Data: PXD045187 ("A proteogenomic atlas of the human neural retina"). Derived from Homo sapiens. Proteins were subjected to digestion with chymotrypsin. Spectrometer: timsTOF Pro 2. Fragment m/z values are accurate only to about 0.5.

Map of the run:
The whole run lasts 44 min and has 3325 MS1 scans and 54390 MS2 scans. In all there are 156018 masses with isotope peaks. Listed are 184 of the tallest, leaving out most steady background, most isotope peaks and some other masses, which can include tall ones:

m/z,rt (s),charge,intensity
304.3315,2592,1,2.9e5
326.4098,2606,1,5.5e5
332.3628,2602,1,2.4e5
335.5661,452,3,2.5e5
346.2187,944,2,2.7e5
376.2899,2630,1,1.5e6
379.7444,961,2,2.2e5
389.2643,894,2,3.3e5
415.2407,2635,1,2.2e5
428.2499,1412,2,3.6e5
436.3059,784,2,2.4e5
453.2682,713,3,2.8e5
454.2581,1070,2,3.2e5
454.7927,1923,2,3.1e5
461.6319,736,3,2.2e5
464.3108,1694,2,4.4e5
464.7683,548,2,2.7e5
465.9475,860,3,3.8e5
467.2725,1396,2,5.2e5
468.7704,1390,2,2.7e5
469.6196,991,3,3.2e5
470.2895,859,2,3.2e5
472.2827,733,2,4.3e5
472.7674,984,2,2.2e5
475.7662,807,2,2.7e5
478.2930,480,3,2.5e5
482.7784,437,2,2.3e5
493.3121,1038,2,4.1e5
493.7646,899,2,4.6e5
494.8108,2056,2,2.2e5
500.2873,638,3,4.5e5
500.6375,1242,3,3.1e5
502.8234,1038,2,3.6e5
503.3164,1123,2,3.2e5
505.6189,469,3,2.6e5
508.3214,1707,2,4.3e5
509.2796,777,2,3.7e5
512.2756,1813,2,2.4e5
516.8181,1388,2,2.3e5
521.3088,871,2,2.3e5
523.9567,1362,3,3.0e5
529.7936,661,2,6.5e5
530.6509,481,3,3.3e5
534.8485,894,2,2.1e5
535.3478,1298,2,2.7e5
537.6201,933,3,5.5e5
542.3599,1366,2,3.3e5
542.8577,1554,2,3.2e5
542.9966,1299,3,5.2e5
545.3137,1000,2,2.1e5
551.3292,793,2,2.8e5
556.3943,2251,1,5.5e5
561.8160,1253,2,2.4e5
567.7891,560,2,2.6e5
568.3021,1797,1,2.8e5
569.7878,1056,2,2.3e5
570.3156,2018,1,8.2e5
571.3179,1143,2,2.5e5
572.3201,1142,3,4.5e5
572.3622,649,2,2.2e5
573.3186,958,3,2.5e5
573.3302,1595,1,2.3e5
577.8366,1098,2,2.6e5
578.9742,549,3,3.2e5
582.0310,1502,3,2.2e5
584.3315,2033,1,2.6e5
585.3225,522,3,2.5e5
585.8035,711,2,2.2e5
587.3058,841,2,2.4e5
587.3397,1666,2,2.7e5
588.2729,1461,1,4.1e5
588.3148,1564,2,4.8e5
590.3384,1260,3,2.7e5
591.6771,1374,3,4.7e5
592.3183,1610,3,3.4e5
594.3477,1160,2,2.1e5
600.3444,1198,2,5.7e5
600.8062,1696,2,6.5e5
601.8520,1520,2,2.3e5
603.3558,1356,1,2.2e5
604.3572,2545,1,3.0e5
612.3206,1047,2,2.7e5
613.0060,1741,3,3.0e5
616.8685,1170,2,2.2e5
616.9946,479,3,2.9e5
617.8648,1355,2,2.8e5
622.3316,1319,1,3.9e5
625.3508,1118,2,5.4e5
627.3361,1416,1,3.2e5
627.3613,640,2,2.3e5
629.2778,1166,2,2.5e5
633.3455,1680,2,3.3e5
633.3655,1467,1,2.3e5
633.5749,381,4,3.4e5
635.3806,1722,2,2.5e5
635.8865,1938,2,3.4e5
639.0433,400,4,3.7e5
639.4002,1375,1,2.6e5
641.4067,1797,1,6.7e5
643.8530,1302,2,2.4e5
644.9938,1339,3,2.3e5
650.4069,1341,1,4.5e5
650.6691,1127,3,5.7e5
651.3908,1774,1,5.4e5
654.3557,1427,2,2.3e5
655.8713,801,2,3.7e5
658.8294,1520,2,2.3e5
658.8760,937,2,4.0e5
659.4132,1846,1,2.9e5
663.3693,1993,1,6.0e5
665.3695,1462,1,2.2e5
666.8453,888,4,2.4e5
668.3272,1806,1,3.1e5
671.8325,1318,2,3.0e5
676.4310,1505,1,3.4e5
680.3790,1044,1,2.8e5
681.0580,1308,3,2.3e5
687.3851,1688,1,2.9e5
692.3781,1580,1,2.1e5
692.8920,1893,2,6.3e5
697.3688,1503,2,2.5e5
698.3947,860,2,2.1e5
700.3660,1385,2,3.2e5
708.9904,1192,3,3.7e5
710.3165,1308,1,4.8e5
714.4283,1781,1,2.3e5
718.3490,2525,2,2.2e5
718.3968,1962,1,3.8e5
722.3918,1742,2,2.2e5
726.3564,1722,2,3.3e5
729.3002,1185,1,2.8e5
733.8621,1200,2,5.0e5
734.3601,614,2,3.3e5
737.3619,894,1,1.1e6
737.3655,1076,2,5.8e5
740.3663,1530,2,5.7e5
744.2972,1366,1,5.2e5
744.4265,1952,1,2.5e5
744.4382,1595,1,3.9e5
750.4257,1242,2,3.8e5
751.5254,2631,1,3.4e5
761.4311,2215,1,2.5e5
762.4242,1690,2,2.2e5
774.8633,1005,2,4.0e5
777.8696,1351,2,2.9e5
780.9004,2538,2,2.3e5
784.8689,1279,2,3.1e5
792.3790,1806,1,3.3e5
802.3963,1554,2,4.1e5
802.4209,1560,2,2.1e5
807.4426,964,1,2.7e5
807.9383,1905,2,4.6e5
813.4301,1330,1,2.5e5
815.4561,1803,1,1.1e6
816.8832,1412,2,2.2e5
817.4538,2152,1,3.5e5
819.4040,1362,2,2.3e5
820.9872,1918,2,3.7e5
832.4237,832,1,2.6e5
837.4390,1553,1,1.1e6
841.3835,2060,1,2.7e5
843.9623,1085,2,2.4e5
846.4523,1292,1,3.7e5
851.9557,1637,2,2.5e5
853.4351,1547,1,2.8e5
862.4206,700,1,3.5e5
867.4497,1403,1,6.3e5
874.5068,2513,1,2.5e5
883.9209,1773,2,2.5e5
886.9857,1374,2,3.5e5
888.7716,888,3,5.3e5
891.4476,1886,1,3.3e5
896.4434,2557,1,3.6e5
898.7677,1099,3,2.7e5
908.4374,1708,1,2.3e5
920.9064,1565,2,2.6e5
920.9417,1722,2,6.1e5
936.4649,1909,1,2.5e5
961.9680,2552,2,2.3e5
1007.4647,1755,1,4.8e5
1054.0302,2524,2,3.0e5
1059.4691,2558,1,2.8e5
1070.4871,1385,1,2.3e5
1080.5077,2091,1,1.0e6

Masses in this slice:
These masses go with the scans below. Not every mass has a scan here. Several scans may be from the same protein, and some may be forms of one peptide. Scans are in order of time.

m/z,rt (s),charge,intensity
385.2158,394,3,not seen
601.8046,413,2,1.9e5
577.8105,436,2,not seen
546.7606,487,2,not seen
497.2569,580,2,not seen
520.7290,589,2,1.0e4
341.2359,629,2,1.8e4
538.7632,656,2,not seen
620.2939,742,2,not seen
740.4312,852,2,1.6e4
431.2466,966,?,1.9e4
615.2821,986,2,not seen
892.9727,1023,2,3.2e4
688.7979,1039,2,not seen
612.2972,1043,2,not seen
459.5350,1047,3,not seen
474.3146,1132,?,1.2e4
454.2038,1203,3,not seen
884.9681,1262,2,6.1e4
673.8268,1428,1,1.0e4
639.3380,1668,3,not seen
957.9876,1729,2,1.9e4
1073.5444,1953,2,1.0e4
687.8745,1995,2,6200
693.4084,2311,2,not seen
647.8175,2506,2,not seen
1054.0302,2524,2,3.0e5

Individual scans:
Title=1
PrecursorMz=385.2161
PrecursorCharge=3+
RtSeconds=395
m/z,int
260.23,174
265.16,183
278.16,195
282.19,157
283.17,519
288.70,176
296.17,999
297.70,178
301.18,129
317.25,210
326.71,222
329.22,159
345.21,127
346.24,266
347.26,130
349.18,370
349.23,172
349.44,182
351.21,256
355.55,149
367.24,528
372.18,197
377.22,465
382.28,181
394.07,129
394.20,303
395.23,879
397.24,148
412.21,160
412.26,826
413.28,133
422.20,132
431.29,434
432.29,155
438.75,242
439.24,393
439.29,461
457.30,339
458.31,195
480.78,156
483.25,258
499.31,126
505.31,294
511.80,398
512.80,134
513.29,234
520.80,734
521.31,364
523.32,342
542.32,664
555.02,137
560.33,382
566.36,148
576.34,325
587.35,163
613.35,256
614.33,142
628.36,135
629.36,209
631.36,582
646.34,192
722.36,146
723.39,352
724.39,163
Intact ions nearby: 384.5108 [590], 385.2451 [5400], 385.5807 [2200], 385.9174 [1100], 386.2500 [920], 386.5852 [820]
Peptide call: HGTVKAENGKL
Certainty: 99%
What each peak is: 296.17 [b3]; 395.23 [b4]; 631.36 [y6]; 377.22 [b4-H2O]; 431.29 [y4]; 511.80 [b10^2+]; 560.33 [y5]; 723.39 [b7]; 523.32 [b5]; 505.31 [b5-H2O]; 317.25 [y3]; 278.16 [b3-H2O]; 297.70 [b6^2+]; 260.23 [y2]; 724.39 [b7 iso1]; 432.29 [y4 iso1]

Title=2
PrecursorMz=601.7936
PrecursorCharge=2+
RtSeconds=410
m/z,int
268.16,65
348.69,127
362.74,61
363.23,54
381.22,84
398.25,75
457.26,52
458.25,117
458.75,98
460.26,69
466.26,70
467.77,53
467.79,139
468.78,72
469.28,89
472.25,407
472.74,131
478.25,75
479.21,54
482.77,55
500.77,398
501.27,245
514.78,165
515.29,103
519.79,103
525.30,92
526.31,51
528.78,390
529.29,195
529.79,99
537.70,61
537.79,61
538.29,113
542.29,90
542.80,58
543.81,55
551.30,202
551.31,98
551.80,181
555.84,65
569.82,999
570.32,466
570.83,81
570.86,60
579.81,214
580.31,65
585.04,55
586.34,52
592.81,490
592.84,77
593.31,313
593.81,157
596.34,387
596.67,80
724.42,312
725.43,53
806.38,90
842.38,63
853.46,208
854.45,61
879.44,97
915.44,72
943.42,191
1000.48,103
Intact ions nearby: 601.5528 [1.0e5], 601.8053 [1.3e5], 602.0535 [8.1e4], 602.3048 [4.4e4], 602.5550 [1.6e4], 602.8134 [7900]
Peptide call: TTM(+15.99)EKAGAHLQ
Certainty: 99%
What each peak is: 592.81 [precursor-H2O^2+]; 472.25 [b9^2+]; 500.77 [y9^2+]; 528.78 [b10^2+]; 596.34 [y6]; 724.42 [y7]; 853.46 [y8]; 551.30 [y10^2+]; 943.42 [b9]; 1000.48 [y9]; 525.30 [y5]; 806.38 [b8]; 915.44 [a9]; 362.74 [y7^2+]; 854.45 [y8 iso1]; 479.21 [b4]; 725.43 [y7 iso1]

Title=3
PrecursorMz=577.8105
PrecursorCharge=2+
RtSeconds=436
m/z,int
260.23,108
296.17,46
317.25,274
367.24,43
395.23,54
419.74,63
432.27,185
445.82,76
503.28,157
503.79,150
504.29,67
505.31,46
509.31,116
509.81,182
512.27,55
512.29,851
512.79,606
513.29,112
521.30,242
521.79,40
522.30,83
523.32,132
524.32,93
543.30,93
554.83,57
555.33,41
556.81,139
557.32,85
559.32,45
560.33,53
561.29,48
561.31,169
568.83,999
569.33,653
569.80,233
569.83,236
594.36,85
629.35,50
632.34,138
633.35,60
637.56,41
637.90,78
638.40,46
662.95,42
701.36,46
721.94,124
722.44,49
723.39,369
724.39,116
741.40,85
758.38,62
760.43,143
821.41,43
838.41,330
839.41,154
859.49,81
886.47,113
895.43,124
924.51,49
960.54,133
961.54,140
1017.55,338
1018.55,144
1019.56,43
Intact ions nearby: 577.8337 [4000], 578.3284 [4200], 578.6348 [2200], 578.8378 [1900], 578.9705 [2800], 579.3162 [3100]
Compared with scan 1, this peptide measures about 0.98 Da heavier. Recurring here: scan 1's b3, b4, b5, b7, b10^2+, y2 and y3.
Peptide call: HGTVKAEN(+0.98)GKL
Certainty: 99%
What each peak is: 568.83 [precursor-H2O^2+]; 512.29 [b10^2+]; 723.39 [b7]; 1017.55 [y10]; 838.41 [b8]; 317.25 [y3]; 432.27 [y4]; 561.31 [y5]; 839.41 [b8 iso1]; 1018.55 [y10 iso1]; 760.43 [y7]; 632.34 [y6]; 960.54 [y9]; 523.32 [b5]; 895.43 [b9]; 509.31 [y10^2+]; 724.39 [b7 iso1]; 260.23 [y2]; 543.30 [y5-H2O]; 594.36 [b6]; 859.49 [y8]; 633.35 [y6 iso1]; 395.23 [b4]; 296.17 [b3]; 367.24 [a4]; 821.41 [b8-NH3]

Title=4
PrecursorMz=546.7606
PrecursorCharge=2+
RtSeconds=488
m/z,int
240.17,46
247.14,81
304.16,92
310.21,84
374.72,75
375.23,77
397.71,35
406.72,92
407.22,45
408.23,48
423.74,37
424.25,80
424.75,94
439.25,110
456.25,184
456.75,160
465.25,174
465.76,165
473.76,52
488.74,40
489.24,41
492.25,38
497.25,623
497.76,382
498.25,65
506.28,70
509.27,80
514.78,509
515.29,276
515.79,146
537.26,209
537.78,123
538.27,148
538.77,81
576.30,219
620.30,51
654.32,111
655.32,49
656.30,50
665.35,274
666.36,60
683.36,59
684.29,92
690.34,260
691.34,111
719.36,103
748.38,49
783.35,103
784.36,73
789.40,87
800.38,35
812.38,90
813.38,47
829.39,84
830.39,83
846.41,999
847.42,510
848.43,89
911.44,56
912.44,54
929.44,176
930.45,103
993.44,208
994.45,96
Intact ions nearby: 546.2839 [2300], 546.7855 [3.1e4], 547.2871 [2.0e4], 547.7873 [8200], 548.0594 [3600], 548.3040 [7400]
Peptide call: VM(+15.99)GVNHEKY
Certainty: 99%
What each peak is: 846.41 [y7]; 497.25 [y8^2+]; 847.42 [y7 iso1]; 690.34 [y5]; 576.30 [y4]; 993.44 [y8]; 456.25 [b8^2+]; 537.78 [precursor-H2O^2+]; 691.34 [y5 iso1]; 654.32 [b6]; 439.25 [y3]; 783.35 [b7]; 994.45 [y8 iso1]; 304.16 [b3]; 789.40 [y6]; 310.21 [y2]; 829.39 [y7-NH3]; 247.14 [b2]; 375.23 [a4]; 911.44 [b8]; 655.32 [b6 iso1]; 489.24 [a5]; 423.74 [y7^2+]

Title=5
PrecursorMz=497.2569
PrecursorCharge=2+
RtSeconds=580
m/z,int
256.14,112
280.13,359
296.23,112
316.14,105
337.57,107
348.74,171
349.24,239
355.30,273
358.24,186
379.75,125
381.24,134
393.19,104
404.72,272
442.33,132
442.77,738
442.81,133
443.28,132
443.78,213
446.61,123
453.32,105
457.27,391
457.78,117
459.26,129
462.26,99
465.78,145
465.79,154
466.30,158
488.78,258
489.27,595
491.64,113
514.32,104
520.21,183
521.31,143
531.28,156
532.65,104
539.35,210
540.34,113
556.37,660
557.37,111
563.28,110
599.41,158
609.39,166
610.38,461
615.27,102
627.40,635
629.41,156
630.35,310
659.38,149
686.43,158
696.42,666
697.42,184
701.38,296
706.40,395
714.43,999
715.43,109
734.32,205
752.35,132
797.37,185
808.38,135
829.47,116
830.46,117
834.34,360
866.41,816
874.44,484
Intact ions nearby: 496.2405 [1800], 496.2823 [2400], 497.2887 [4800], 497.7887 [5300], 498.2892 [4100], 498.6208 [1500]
Peptide call: KIISNASC(+57.02)T
Certainty: 99%
What each peak is: 714.43 [b7]; 696.42 [b7-H2O]; 556.37 [b5]; 627.40 [b6]; 874.44 [b8]; 610.38 [b6-NH3]; 280.13 [y2]; 355.30 [b3]; 539.35 [b5-NH3]; 734.32 [y7-H2O]; 609.39 [b6-H2O]; 442.33 [b4]; 752.35 [y7]; 557.37 [b5 iso1]; 715.43 [b7 iso1]

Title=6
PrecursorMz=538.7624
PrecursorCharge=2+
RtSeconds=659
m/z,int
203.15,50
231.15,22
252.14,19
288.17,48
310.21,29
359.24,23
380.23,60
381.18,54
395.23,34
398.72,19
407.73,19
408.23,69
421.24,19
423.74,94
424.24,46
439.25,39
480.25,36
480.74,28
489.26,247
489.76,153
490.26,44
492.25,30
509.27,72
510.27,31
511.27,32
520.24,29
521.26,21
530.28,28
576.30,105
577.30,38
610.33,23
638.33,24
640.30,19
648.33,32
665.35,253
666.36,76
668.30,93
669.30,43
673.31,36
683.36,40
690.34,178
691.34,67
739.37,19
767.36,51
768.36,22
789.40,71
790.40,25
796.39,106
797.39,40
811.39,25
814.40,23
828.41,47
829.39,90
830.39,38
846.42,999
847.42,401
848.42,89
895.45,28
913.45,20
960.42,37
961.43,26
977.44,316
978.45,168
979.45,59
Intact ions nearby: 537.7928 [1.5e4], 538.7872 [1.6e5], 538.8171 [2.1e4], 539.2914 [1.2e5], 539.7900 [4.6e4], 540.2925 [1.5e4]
Relative to scan 4, the neutral mass is about 16.00 Da lighter. Shared peaks include that scan's y2, y3, y4, y5, y6, y7 and y7^2+. Shifted by that mass: that scan's b2 to 231.15, b3 to 288.17, b6 to 638.33, b7 to 767.36, b8 to 895.45.
Peptide call: VMGVNHEKY
Certainty: 99%
What each peak is: 846.42 [y7]; 847.42 [y7 iso1]; 977.44 [y8]; 489.26 [y8^2+]; 690.34 [y5]; 978.45 [y8 iso1]; 576.30 [y4]; 423.74 [y7^2+]; 829.39 [y7-NH3]; 789.40 [y6]; 691.34 [y5 iso1]; 767.36 [b7]; 203.15 [a2]; 288.17 [b3]; 828.41 [y7-H2O]; 439.25 [y3]; 830.39 [y7-NH3 iso1]; 577.30 [y4 iso1]; 960.42 [y8-NH3]; 673.31 [y5-NH3]; 395.23 [y6^2+]; 310.21 [y2]; 895.45 [b8]; 961.43 [y8-NH3 iso1]; 790.40 [y6 iso1]; 638.33 [b6]; 610.33 [a6]; 359.24 [a4]; 231.15 [b2]; 768.36 [b7 iso1]; 421.24 [y3-H2O]

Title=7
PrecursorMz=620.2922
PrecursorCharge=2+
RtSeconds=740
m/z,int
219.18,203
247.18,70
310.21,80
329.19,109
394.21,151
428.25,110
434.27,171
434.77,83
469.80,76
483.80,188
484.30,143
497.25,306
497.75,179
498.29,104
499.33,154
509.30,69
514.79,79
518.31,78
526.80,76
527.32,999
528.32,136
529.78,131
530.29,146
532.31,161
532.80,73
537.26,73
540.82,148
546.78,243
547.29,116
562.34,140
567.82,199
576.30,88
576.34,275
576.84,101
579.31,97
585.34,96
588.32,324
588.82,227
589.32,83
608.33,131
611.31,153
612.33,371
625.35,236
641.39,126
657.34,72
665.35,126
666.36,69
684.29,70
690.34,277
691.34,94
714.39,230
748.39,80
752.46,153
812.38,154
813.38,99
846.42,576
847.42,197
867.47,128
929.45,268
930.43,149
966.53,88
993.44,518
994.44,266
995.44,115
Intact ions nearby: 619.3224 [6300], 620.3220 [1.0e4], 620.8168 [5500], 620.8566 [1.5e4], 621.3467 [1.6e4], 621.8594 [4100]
Against scan 4, this peptide measures about 147.06 Da heavier. Shared peaks include scan 4's y2, y4, y5, y7, y8 and y8^2+. Moved by the same mass: that scan's b2 to 394.21 (b3 here).
Peptide call: FVM(+15.99)GVNHEKY
Certainty: 99%
What each peak is: 846.42 [y7]; 993.44 [y8]; 497.25 [y8^2+]; 690.34 [y5]; 576.34 [y4]; 994.44 [y8 iso1]; 546.78 [y9^2+]; 219.18 [a2]; 847.42 [y7 iso1]; 532.31 [b5-H2O]; 611.31 [precursor-H2O^2+]; 394.21 [b3]; 691.34 [y5 iso1]; 310.21 [y2]; 247.18 [b2]

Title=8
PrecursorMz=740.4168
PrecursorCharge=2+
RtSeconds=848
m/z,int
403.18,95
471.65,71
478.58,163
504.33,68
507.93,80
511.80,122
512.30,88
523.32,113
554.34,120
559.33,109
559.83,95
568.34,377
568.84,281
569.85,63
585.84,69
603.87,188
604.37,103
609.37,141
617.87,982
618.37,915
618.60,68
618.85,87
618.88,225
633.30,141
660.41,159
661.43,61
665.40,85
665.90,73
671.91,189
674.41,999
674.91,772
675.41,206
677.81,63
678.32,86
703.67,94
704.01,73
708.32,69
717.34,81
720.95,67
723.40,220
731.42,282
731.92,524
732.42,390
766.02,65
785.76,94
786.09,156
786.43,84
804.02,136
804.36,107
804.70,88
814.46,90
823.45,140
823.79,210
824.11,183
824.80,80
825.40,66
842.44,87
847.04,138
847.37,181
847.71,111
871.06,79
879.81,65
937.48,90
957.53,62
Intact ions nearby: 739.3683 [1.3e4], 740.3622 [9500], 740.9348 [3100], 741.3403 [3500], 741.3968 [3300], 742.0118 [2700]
Relative to scan 1, the neutral mass is about 326.19 Da heavier. Shared peaks include that scan's b5 and b7. Shifted by that mass, divided by the ion's charge: scan 1's b10^2+ to 674.41 (b13^2+ here), y6 to 957.53 (y9 here).
Peptide call: HGTVKAENGKLVIN
Certainty: 99%
What each peak is: 674.41 [b13^2+]; 617.87 [b12^2+]; 568.34 [y5-H2O or b11^2+]; 731.42 [precursor-H2O^2+]; 723.40 [b7]; 671.91 [y13^2+]; 523.32 [b5]; 957.53 [y9]

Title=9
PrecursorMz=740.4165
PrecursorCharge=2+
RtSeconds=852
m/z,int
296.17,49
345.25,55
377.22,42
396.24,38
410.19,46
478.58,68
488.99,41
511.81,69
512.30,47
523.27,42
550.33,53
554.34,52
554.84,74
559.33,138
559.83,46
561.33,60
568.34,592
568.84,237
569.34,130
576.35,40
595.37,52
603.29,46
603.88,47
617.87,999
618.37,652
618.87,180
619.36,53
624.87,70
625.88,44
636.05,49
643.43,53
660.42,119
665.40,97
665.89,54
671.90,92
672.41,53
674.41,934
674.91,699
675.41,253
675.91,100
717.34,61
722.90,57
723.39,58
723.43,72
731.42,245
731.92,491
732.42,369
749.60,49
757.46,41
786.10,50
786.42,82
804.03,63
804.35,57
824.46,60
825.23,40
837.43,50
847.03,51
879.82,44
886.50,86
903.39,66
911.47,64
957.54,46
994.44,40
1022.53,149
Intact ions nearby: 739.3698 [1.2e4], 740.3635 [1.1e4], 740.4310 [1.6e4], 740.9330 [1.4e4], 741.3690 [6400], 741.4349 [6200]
The same precursor as scan 8 and at about the same time. Recurring here: that scan's b5, b7, b12^2+, b13^2+, y9 and y13^2+.
Peptide call: HGTVKAENGKLVIN
Certainty: 99%
What each peak is: 617.87 [b12^2+]; 674.41 [b13^2+]; 568.34 [y5-H2O or b11^2+]; 731.42 [precursor-H2O^2+]; 1022.53 [b10]; 671.90 [y13^2+]; 886.50 [y8]; 723.43 [b7]; 345.25 [y3]; 643.43 [y6]; 837.43 [b8]; 296.17 [b3]; 957.54 [y9]; 377.22 [b4-H2O]; 523.27 [b5]; 757.46 [y7]; 576.35 [b6-H2O]

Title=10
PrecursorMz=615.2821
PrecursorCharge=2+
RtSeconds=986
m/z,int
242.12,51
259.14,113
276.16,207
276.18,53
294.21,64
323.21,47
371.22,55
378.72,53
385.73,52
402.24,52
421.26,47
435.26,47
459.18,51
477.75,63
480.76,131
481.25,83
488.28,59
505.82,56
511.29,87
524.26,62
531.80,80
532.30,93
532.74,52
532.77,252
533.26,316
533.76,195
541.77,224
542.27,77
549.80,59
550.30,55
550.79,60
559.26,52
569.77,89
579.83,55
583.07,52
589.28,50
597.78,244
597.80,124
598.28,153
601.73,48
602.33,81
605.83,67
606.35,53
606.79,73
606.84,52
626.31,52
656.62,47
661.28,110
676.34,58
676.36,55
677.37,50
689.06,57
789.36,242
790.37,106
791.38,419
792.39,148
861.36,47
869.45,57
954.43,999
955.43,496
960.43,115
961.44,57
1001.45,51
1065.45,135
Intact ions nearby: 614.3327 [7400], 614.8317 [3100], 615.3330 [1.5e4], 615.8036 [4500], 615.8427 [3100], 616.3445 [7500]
Peptide call: FQYDSTHGKF
Certainty: 99%
What each peak is: 954.43 [y8]; 955.43 [y8 iso1]; 791.38 [y7]; 532.77 [b9^2+ or y9-H2O^2+]; 541.77 [y9^2+]; 276.16 [b2]; 792.39 [y7 iso1]; 1065.45 [y9-NH3]; 259.14 [b2-NH3]; 294.21 [y2]; 477.75 [y8^2+]; 488.28 [y4]; 676.34 [y6]; 589.28 [y5]; 421.26 [b3-H2O]; 861.36 [b7-H2O]

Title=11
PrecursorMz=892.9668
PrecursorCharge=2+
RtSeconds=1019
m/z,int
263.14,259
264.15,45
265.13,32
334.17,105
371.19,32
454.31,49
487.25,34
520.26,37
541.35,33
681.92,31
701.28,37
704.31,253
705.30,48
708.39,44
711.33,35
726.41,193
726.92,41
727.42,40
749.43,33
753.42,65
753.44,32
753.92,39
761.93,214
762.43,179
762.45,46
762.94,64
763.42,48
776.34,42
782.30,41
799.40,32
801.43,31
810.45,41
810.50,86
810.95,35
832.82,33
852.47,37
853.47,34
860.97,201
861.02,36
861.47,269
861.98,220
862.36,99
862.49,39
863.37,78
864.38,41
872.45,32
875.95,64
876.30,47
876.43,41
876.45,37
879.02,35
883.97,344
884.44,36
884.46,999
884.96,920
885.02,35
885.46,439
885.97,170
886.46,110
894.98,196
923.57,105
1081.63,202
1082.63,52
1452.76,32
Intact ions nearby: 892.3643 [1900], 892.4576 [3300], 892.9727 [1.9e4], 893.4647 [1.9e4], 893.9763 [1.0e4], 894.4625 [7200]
Peptide call: QGGAKRVIISAPSADAPM(+15.99)
Certainty: 90%
What each peak is: 884.46 [precursor-H2O^2+]; 263.14 [y2]; 704.31 [y7]; 761.93 [b16^2+]; 1081.63 [b11]; 726.41 [b15^2+]; 334.17 [y3]; 923.57 [b9]; 862.36 [y9]; 810.50 [b8]; 1082.63 [b11 iso1]; 705.30 [y7 iso1]; 520.26 [y5]

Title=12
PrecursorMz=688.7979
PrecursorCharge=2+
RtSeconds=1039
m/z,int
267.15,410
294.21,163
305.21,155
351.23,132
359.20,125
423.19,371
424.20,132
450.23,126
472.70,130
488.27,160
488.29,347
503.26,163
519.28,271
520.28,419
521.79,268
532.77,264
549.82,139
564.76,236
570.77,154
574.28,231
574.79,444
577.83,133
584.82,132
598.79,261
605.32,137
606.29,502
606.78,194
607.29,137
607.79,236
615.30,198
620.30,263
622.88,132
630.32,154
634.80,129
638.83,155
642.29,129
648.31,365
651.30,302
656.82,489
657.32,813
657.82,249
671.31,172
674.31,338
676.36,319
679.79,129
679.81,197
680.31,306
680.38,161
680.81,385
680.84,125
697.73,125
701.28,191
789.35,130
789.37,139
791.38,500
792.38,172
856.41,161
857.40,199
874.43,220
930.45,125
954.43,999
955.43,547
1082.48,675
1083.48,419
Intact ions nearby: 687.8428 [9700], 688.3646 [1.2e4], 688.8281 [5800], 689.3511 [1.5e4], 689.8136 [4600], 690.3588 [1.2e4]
Relative to scan 10, this peptide measures about 147.03 Da heavier. Recurring here: that scan's y2, y4, y6, y7 and y8. Moved by the same mass, divided by the ion's charge: scan 10's b2 to 423.19 (b3 here), y9^2+ to 615.30 (y10^2+ here).
Peptide call: M(+15.99)FQYDSTHGKF
Certainty: 99%
What each peak is: 954.43 [y8]; 1082.48 [y9]; 955.43 [y8 iso1]; 606.29 [b10^2+ or y10-H2O^2+]; 791.38 [y7]; 267.15 [a2]; 423.19 [b3]; 488.29 [y4]; 676.36 [y6]; 615.30 [y10^2+]; 679.81 [precursor-H2O^2+]; 701.28 [b5]; 792.38 [y7 iso1]; 294.21 [y2]; 351.23 [y3]; 424.20 [b3 iso1]

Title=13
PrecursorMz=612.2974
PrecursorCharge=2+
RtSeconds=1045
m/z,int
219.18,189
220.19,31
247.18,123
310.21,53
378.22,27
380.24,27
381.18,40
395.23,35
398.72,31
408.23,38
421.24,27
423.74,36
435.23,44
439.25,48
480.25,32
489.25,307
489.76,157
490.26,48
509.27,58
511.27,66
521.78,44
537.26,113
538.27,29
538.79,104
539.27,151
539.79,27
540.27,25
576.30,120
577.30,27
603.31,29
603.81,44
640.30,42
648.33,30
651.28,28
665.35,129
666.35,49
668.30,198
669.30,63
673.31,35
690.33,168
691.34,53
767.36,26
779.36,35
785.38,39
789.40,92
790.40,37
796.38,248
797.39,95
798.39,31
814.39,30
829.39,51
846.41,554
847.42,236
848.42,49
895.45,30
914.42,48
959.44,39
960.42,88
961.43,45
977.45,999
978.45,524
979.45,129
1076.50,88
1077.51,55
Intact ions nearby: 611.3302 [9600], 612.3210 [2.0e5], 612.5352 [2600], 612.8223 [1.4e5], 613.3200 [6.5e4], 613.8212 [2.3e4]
Relative to scan 7, this peptide measures about 15.99 Da lighter. Shared peaks include scan 7's b2, y2, y4, y5 and y7. Shifted by that mass, divided by the ion's charge: scan 7's b3 to 378.22, y8 to 977.45, y8^2+ to 489.25, y9^2+ to 538.79.
Peptide call: FVMGVNHEKY
Certainty: 99%
What each peak is: 977.45 [y8]; 846.41 [y7]; 978.45 [y8 iso1]; 489.25 [y8^2+]; 847.42 [y7 iso1]; 219.18 [a2]; 690.33 [y5]; 247.18 [b2]; 576.30 [y4]; 538.79 [y9^2+]; 789.40 [y6]; 960.42 [y8-NH3]; 1076.50 [y9]; 1077.51 [y9 iso1]; 691.34 [y5 iso1]; 310.21 [y2]; 829.39 [y7-NH3]; 914.42 [b8]; 439.25 [y3]; 961.43 [y8-NH3 iso1]; 435.23 [b4]; 959.44 [y8-H2O]; 785.38 [b7]; 790.40 [y6 iso1]; 423.74 [y7^2+]; 395.23 [y6^2+]; 673.31 [y5-NH3]; 648.33 [b6]; 603.31 [precursor-H2O^2+]; 378.22 [b3]; 421.24 [y3-H2O]; 577.30 [y4 iso1]; 767.36 [b7-H2O]

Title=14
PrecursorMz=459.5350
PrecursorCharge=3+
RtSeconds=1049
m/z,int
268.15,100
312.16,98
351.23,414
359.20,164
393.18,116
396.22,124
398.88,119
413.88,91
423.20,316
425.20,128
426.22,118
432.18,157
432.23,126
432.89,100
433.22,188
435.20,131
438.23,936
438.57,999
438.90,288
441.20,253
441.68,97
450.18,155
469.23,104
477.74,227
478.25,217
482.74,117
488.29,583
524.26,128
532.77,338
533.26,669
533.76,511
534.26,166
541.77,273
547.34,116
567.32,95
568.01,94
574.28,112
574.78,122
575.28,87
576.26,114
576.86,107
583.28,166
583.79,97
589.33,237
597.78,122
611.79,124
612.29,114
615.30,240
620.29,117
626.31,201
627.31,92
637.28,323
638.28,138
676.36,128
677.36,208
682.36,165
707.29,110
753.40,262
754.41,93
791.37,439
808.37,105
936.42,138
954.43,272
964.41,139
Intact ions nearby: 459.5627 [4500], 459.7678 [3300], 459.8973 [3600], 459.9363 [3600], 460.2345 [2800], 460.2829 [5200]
The same neutral mass as scan 12, in a different charge state and at about the same time. The peaks in common include that scan's b3, y3, y4, y6, y7, y8 and y10^2+.
Peptide call: M(+15.99)FQYDSTHGKF
Certainty: 99%
What each peak is: 488.29 [y4]; 791.37 [y7]; 351.23 [y3]; 423.20 [b3]; 541.77 [y9^2+]; 954.43 [y8]; 615.30 [y10^2+]; 589.33 [y5]; 477.74 [y8^2+]; 676.36 [y6]; 396.22 [y7^2+]

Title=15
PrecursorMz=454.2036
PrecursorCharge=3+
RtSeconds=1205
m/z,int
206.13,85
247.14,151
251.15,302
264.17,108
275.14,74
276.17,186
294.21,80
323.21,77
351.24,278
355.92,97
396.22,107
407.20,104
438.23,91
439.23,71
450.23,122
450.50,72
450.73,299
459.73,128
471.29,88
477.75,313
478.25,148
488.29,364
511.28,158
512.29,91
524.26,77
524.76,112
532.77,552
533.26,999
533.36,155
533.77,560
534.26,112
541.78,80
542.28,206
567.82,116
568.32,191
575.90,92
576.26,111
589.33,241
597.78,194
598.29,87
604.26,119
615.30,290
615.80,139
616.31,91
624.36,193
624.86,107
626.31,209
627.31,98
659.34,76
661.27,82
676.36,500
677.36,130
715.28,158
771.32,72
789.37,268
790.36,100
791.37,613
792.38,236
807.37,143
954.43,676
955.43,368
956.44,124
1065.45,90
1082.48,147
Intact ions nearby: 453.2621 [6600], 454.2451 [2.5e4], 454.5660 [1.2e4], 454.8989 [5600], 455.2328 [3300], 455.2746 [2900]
Compared with scan 12, this peptide measures about 15.99 Da lighter. The peaks in common include that scan's y2, y3, y4, y6, y7, y8, y9 and y10^2+. Moved by the same mass: scan 12's b3 to 407.20.
Peptide call: MFQYDSTHGKF
Certainty: 99%
What each peak is: 954.43 [y8]; 791.37 [y7]; 532.77 [y9-H2O^2+]; 676.36 [y6]; 955.43 [y8 iso1]; 488.29 [y4]; 477.75 [y8^2+]; 251.15 [a2]; 615.30 [y10^2+]; 351.24 [y3]; 589.33 [y5]; 792.38 [y7 iso1]; 276.17 [y2-H2O]; 1082.48 [y9]; 677.36 [y6 iso1]; 396.22 [y7^2+]; 407.20 [b3]; 1065.45 [y9-NH3]; 471.29 [y4-NH3]; 598.29 [b10^2+]; 294.21 [y2]; 541.78 [y9^2+]; 659.34 [y6-NH3]

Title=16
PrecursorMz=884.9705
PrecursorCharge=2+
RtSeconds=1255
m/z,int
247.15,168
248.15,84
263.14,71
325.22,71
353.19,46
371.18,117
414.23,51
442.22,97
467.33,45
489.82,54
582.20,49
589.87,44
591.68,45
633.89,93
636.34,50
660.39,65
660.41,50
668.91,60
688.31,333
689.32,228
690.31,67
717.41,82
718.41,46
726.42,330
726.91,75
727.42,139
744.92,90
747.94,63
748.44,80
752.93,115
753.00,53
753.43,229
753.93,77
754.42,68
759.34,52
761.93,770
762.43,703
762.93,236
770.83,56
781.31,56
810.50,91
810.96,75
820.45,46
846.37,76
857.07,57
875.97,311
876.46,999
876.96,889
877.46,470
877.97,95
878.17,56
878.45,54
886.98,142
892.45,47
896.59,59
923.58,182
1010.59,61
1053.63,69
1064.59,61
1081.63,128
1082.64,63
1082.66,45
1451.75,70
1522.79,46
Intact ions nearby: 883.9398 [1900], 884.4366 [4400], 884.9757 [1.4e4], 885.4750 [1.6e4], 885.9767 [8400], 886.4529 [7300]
Relative to scan 11, the neutral mass is about 15.99 Da lighter. Recurring here: that scan's b8, b9, b11, b15^2+ and b16^2+. Moved by the same mass: that scan's y2 to 247.15, y7 to 688.31, y9 to 846.37.
Peptide call: QGGAKRVIISAPSADAPM
Certainty: 99%
What each peak is: 761.93 [b16^2+]; 688.31 [y7]; 726.42 [b15^2+]; 875.97 [precursor-H2O^2+]; 923.58 [b9]; 247.15 [y2]; 1081.63 [b11]; 752.93 [b16-H2O^2+]; 442.22 [b5]; 810.50 [b8]; 717.41 [b15-H2O^2+]; 846.37 [y9]; 1451.75 [b15]; 1053.63 [a11]; 1082.64 [b11 iso1]; 1010.59 [b10]; 1064.59 [b11-NH3]; 668.91 [b14^2+]; 759.34 [y8]; 414.23 [a5]; 1522.79 [b16]; 589.87 [b12^2+]

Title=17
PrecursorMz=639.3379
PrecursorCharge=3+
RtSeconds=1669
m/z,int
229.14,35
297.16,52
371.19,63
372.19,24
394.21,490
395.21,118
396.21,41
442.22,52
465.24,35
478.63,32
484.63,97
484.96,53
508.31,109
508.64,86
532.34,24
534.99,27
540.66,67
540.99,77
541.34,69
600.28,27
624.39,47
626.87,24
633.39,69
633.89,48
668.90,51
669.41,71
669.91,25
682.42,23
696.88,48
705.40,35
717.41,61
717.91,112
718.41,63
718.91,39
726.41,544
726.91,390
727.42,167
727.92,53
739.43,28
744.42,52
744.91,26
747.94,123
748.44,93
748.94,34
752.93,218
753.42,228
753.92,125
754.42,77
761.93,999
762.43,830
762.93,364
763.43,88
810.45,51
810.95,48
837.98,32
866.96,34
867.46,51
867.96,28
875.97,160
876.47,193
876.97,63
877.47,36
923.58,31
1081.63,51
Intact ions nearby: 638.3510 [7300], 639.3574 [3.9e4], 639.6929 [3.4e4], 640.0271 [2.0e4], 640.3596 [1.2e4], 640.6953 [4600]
Relative to scan 16, the neutral mass is about 147.07 Da heavier. The peaks in common include scan 16's b5, b9, b11, b14^2+, b15^2+ and b16^2+. Shifted by that mass: scan 16's y2 to 394.21 (y3 here).
Peptide call: QGGAKRVIISAPSADAPMF
Certainty: 99%
What each peak is: 761.93 [b16^2+]; 726.41 [b15^2+]; 394.21 [y3]; 752.93 [b16-H2O^2+]; 875.97 [b18^2+]; 395.21 [y3 iso1]; 508.31 [b16^3+]; 484.63 [b15^3+]; 541.34 [b11^2+]; 442.22 [b5]; 1081.63 [b11]; 668.90 [b14^2+]; 465.24 [y4]; 923.58 [b9]

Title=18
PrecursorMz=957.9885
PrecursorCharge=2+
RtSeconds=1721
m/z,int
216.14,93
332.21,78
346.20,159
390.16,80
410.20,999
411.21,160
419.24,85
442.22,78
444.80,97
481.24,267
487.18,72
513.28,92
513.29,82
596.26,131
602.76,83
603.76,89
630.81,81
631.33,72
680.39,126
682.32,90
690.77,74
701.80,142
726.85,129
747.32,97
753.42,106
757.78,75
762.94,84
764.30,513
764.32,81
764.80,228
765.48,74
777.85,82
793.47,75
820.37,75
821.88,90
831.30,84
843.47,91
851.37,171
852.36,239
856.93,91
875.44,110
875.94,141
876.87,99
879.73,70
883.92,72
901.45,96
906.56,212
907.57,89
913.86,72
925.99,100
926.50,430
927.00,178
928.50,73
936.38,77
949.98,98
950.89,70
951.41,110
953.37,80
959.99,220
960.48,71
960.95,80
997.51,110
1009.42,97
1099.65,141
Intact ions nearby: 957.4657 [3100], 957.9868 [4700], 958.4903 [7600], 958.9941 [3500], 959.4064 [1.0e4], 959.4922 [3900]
Peptide call: (-17.03)-QGGAKRVIISAPSADAPM(+15.99)F
Certainty: 90%
What each peak is: 410.20 [y3]; 481.24 [y4]; 906.56 [b9]; 851.37 [y8]; 411.21 [y3 iso1]; 596.26 [y5]; 680.39 [b7]; 1009.42 [y10]; 907.57 [b9 iso1]; 793.47 [b8]

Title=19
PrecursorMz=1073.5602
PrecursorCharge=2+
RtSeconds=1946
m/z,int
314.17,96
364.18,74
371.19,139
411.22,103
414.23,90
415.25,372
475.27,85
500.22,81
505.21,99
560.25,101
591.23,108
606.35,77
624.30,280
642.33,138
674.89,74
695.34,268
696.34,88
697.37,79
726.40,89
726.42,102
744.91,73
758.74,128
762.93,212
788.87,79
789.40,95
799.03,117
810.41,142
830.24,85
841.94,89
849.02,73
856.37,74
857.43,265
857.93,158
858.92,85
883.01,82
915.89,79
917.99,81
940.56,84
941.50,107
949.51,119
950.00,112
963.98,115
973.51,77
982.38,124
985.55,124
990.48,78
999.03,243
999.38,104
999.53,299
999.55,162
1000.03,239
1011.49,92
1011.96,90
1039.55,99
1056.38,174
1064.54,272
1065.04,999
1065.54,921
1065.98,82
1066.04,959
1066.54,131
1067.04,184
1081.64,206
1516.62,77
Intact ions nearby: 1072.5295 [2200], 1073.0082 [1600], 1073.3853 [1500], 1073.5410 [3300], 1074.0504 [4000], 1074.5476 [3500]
Relative to scan 17, this peptide measures about 230.11 Da heavier. Shared peaks include scan 17's b11 and b15^2+. Shifted by that mass: scan 17's y3 to 624.30 (y5 here), y4 to 695.34 (y6 here).
Peptide call: QGGAKRVIISAPSADAPMFVM
Certainty: 90%
What each peak is: 1065.04 [precursor-H2O^2+]; 1065.54 [y10]; 624.30 [y5]; 695.34 [y6]; 999.03 [b20^2+]; 1081.64 [b11]; 810.41 [y7 or b8]; 949.51 [b19^2+]; 726.42 [b15^2+]; 314.17 [b4]; 414.23 [a5]; 696.34 [y6 iso1]; 606.35 [y5-H2O]

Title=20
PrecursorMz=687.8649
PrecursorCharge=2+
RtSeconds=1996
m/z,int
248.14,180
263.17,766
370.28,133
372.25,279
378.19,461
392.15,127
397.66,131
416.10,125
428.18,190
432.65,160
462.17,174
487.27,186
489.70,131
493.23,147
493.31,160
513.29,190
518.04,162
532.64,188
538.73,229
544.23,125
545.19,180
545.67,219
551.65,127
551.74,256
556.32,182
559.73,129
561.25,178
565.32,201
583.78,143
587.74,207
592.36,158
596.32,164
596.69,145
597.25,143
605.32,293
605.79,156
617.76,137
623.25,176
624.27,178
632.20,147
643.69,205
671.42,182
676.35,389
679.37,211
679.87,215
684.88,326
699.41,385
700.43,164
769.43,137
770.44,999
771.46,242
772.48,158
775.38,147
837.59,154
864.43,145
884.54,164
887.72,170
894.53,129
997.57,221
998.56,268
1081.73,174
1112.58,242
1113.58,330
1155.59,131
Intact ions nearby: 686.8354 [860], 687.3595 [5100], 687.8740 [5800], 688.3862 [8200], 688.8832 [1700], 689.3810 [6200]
Peptide call: SGKVDIVAINDPF
Certainty: 98%
What each peak is: 770.44 [b8]; 263.17 [y2]; 378.19 [y3]; 676.35 [y6]; 699.41 [b7]; 605.32 [y5]; 372.25 [b4]; 771.46 [b8 iso1]; 1112.58 [b11]; 997.57 [b10]; 487.27 [b5]; 671.42 [a7]; 700.43 [b7 iso1]; 775.38 [y7]

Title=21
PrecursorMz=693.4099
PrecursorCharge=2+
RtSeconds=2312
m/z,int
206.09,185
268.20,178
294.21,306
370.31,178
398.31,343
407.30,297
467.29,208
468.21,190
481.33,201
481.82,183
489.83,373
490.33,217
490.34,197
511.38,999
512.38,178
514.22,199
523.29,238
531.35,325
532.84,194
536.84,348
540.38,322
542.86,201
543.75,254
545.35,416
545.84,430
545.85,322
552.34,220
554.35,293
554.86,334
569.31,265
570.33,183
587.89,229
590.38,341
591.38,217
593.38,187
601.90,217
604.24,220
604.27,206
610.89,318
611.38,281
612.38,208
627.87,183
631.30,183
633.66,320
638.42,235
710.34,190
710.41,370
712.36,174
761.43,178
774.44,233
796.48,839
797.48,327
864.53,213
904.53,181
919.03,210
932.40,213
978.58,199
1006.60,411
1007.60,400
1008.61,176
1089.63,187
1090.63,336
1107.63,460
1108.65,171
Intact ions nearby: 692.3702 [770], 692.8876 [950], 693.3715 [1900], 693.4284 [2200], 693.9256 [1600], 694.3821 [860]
Peptide call: GKLVINGNPITIF
Certainty: 99%
What each peak is: 511.38 [b5]; 796.48 [b8]; 1107.63 [b11]; 1006.60 [b10]; 398.31 [b4]; 590.38 [y5]; 1090.63 [b11-NH3]; 797.48 [b8 iso1]; 610.89 [b12^2+]; 554.35 [b11^2+]; 978.58 [a10]; 1089.63 [b11-H2O]; 370.31 [a4]; 512.38 [b5 iso1]; 761.43 [y7]; 1108.65 [b11 iso1]

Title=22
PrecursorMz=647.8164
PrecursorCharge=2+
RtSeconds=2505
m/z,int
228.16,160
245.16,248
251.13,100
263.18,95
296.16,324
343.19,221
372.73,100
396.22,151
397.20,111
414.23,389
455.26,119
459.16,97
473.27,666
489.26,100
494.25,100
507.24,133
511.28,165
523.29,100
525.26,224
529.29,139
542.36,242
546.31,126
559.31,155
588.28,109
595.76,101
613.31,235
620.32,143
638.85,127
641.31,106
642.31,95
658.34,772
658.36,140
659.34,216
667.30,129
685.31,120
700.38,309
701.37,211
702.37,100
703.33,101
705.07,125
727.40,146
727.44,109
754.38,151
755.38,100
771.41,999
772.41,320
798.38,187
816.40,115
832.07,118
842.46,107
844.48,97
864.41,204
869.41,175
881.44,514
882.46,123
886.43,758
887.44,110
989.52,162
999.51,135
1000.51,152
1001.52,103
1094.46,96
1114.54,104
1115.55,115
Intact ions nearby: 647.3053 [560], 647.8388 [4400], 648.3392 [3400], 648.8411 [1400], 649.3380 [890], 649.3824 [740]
Peptide call: AINDPFIDLNY
Certainty: 99%
What each peak is: 771.41 [b7]; 658.34 [b6]; 886.43 [b8]; 881.44 [y7]; 414.23 [b4]; 296.16 [y2]; 772.41 [b7 iso1]; 864.41 [y7-NH3]; 869.41 [b8-NH3]; 511.28 [b5]; 396.22 [b4-H2O]; 754.38 [b7-NH3]; 620.32 [y5-NH3]; 999.51 [b9]; 507.24 [y4-NH3]; 638.85 [precursor-H2O^2+]; 882.46 [y7 iso1]; 887.44 [b8 iso1]; 641.31 [b6-NH3]; 494.25 [b5-NH3]

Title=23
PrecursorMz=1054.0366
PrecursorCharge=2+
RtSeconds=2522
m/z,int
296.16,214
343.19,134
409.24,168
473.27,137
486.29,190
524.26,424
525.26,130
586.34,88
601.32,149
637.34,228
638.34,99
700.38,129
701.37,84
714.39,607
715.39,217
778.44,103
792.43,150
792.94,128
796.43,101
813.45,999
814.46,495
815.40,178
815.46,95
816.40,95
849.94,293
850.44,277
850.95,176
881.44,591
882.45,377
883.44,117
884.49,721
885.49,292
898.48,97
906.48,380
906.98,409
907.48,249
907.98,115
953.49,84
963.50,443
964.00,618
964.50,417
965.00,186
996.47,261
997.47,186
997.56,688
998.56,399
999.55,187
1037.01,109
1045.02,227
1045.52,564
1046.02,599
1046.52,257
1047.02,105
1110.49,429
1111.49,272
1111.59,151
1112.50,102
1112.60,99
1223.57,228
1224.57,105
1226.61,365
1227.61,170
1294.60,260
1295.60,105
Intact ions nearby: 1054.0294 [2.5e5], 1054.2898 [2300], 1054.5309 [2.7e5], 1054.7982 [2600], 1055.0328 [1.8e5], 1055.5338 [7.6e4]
Against scan 22, this peptide measures about 812.44 Da heavier. The peaks in common include that scan's y2 and y7. Shifted by that mass: that scan's b4 to 1226.61 (b12 here).
Peptide call: NSGKVDIVAINDPFIDLNY
Certainty: 99%
What each peak is: 813.45 [b8]; 884.49 [b9]; 997.56 [b10]; 714.39 [b7]; 1046.02 [precursor-NH3^2+]; 881.44 [y7]; 1045.52 [precursor-H2O^2+]; 814.46 [b8 iso1]; 963.50 [b18^2+]; 1110.49 [y9]; 524.26 [y4]; 998.56 [b10 iso1]; 906.48 [b17^2+]; 882.45 [y7 iso1]; 1226.61 [b12]; 849.94 [b16^2+]; 885.49 [b9 iso1]; 1111.49 [y9 iso1]; 996.47 [y8]; 1294.60 [y11]; 1223.57 [y10]; 637.34 [y5]; 715.39 [b7 iso1]; 296.16 [y2]; 486.29 [b5]; 1227.61 [b12 iso1]; 409.24 [y3]; 792.43 [b15^2+]; 601.32 [b6]; 525.26 [y4 iso1]; 1295.60 [y11 iso1]; 1224.57 [y10 iso1]; 796.43 [b8-NH3]; 638.34 [y5 iso1]; 953.49 [y17^2+]

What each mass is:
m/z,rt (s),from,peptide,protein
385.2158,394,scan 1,HGTVKAENGKL,GAPDH
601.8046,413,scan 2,TTM(+15.99)EKAGAHLQ,GAPDH
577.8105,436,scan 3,HGTVKAEN(+0.98)GKL,GAPDH
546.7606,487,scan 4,VM(+15.99)GVNHEKY,GAPDH
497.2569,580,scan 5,KIISNASC(+57.02)T,GAPDH
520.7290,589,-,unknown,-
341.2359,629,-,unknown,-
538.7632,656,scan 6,VMGVNHEKY,GAPDH
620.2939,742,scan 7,FVM(+15.99)GVNHEKY,GAPDH
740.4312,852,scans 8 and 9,HGTVKAENGKLVIN,GAPDH
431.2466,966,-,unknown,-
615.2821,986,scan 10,FQYDSTHGKF,GAPDH
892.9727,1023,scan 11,QGGAKRVIISAPSADAPM(+15.99),GAPDH
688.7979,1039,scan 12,M(+15.99)FQYDSTHGKF,GAPDH
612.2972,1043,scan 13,FVMGVNHEKY,GAPDH
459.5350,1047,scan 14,M(+15.99)FQYDSTHGKF,GAPDH
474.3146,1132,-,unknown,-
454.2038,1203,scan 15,MFQYDSTHGKF,GAPDH
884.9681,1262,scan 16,QGGAKRVIISAPSADAPM,GAPDH
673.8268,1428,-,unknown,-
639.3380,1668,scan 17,QGGAKRVIISAPSADAPMF,GAPDH
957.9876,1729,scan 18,(-17.03)-QGGAKRVIISAPSADAPM(+15.99)F,GAPDH
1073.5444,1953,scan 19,QGGAKRVIISAPSADAPMFVM,GAPDH
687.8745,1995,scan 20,SGKVDIVAINDPF,GAPDH
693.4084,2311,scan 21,GKLVINGNPITIF,GAPDH
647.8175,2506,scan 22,AINDPFIDLNY,GAPDH
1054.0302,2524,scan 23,NSGKVDIVAINDPFIDLNY,GAPDH

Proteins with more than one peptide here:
- Scans 1, 2, 3, 4, 5, 6, 7, 8, 9, 10, 11, 12, 13, 14, 15, 16, 17, 18, 19, 20, 21, 22 and 23: 15 peptides of Glyceraldehyde-3-phosphate dehydrogenase (GAPDH, P04406). These scans cover residues 24-42, 46-77, 103-140 and 145-153 of its 335 residues.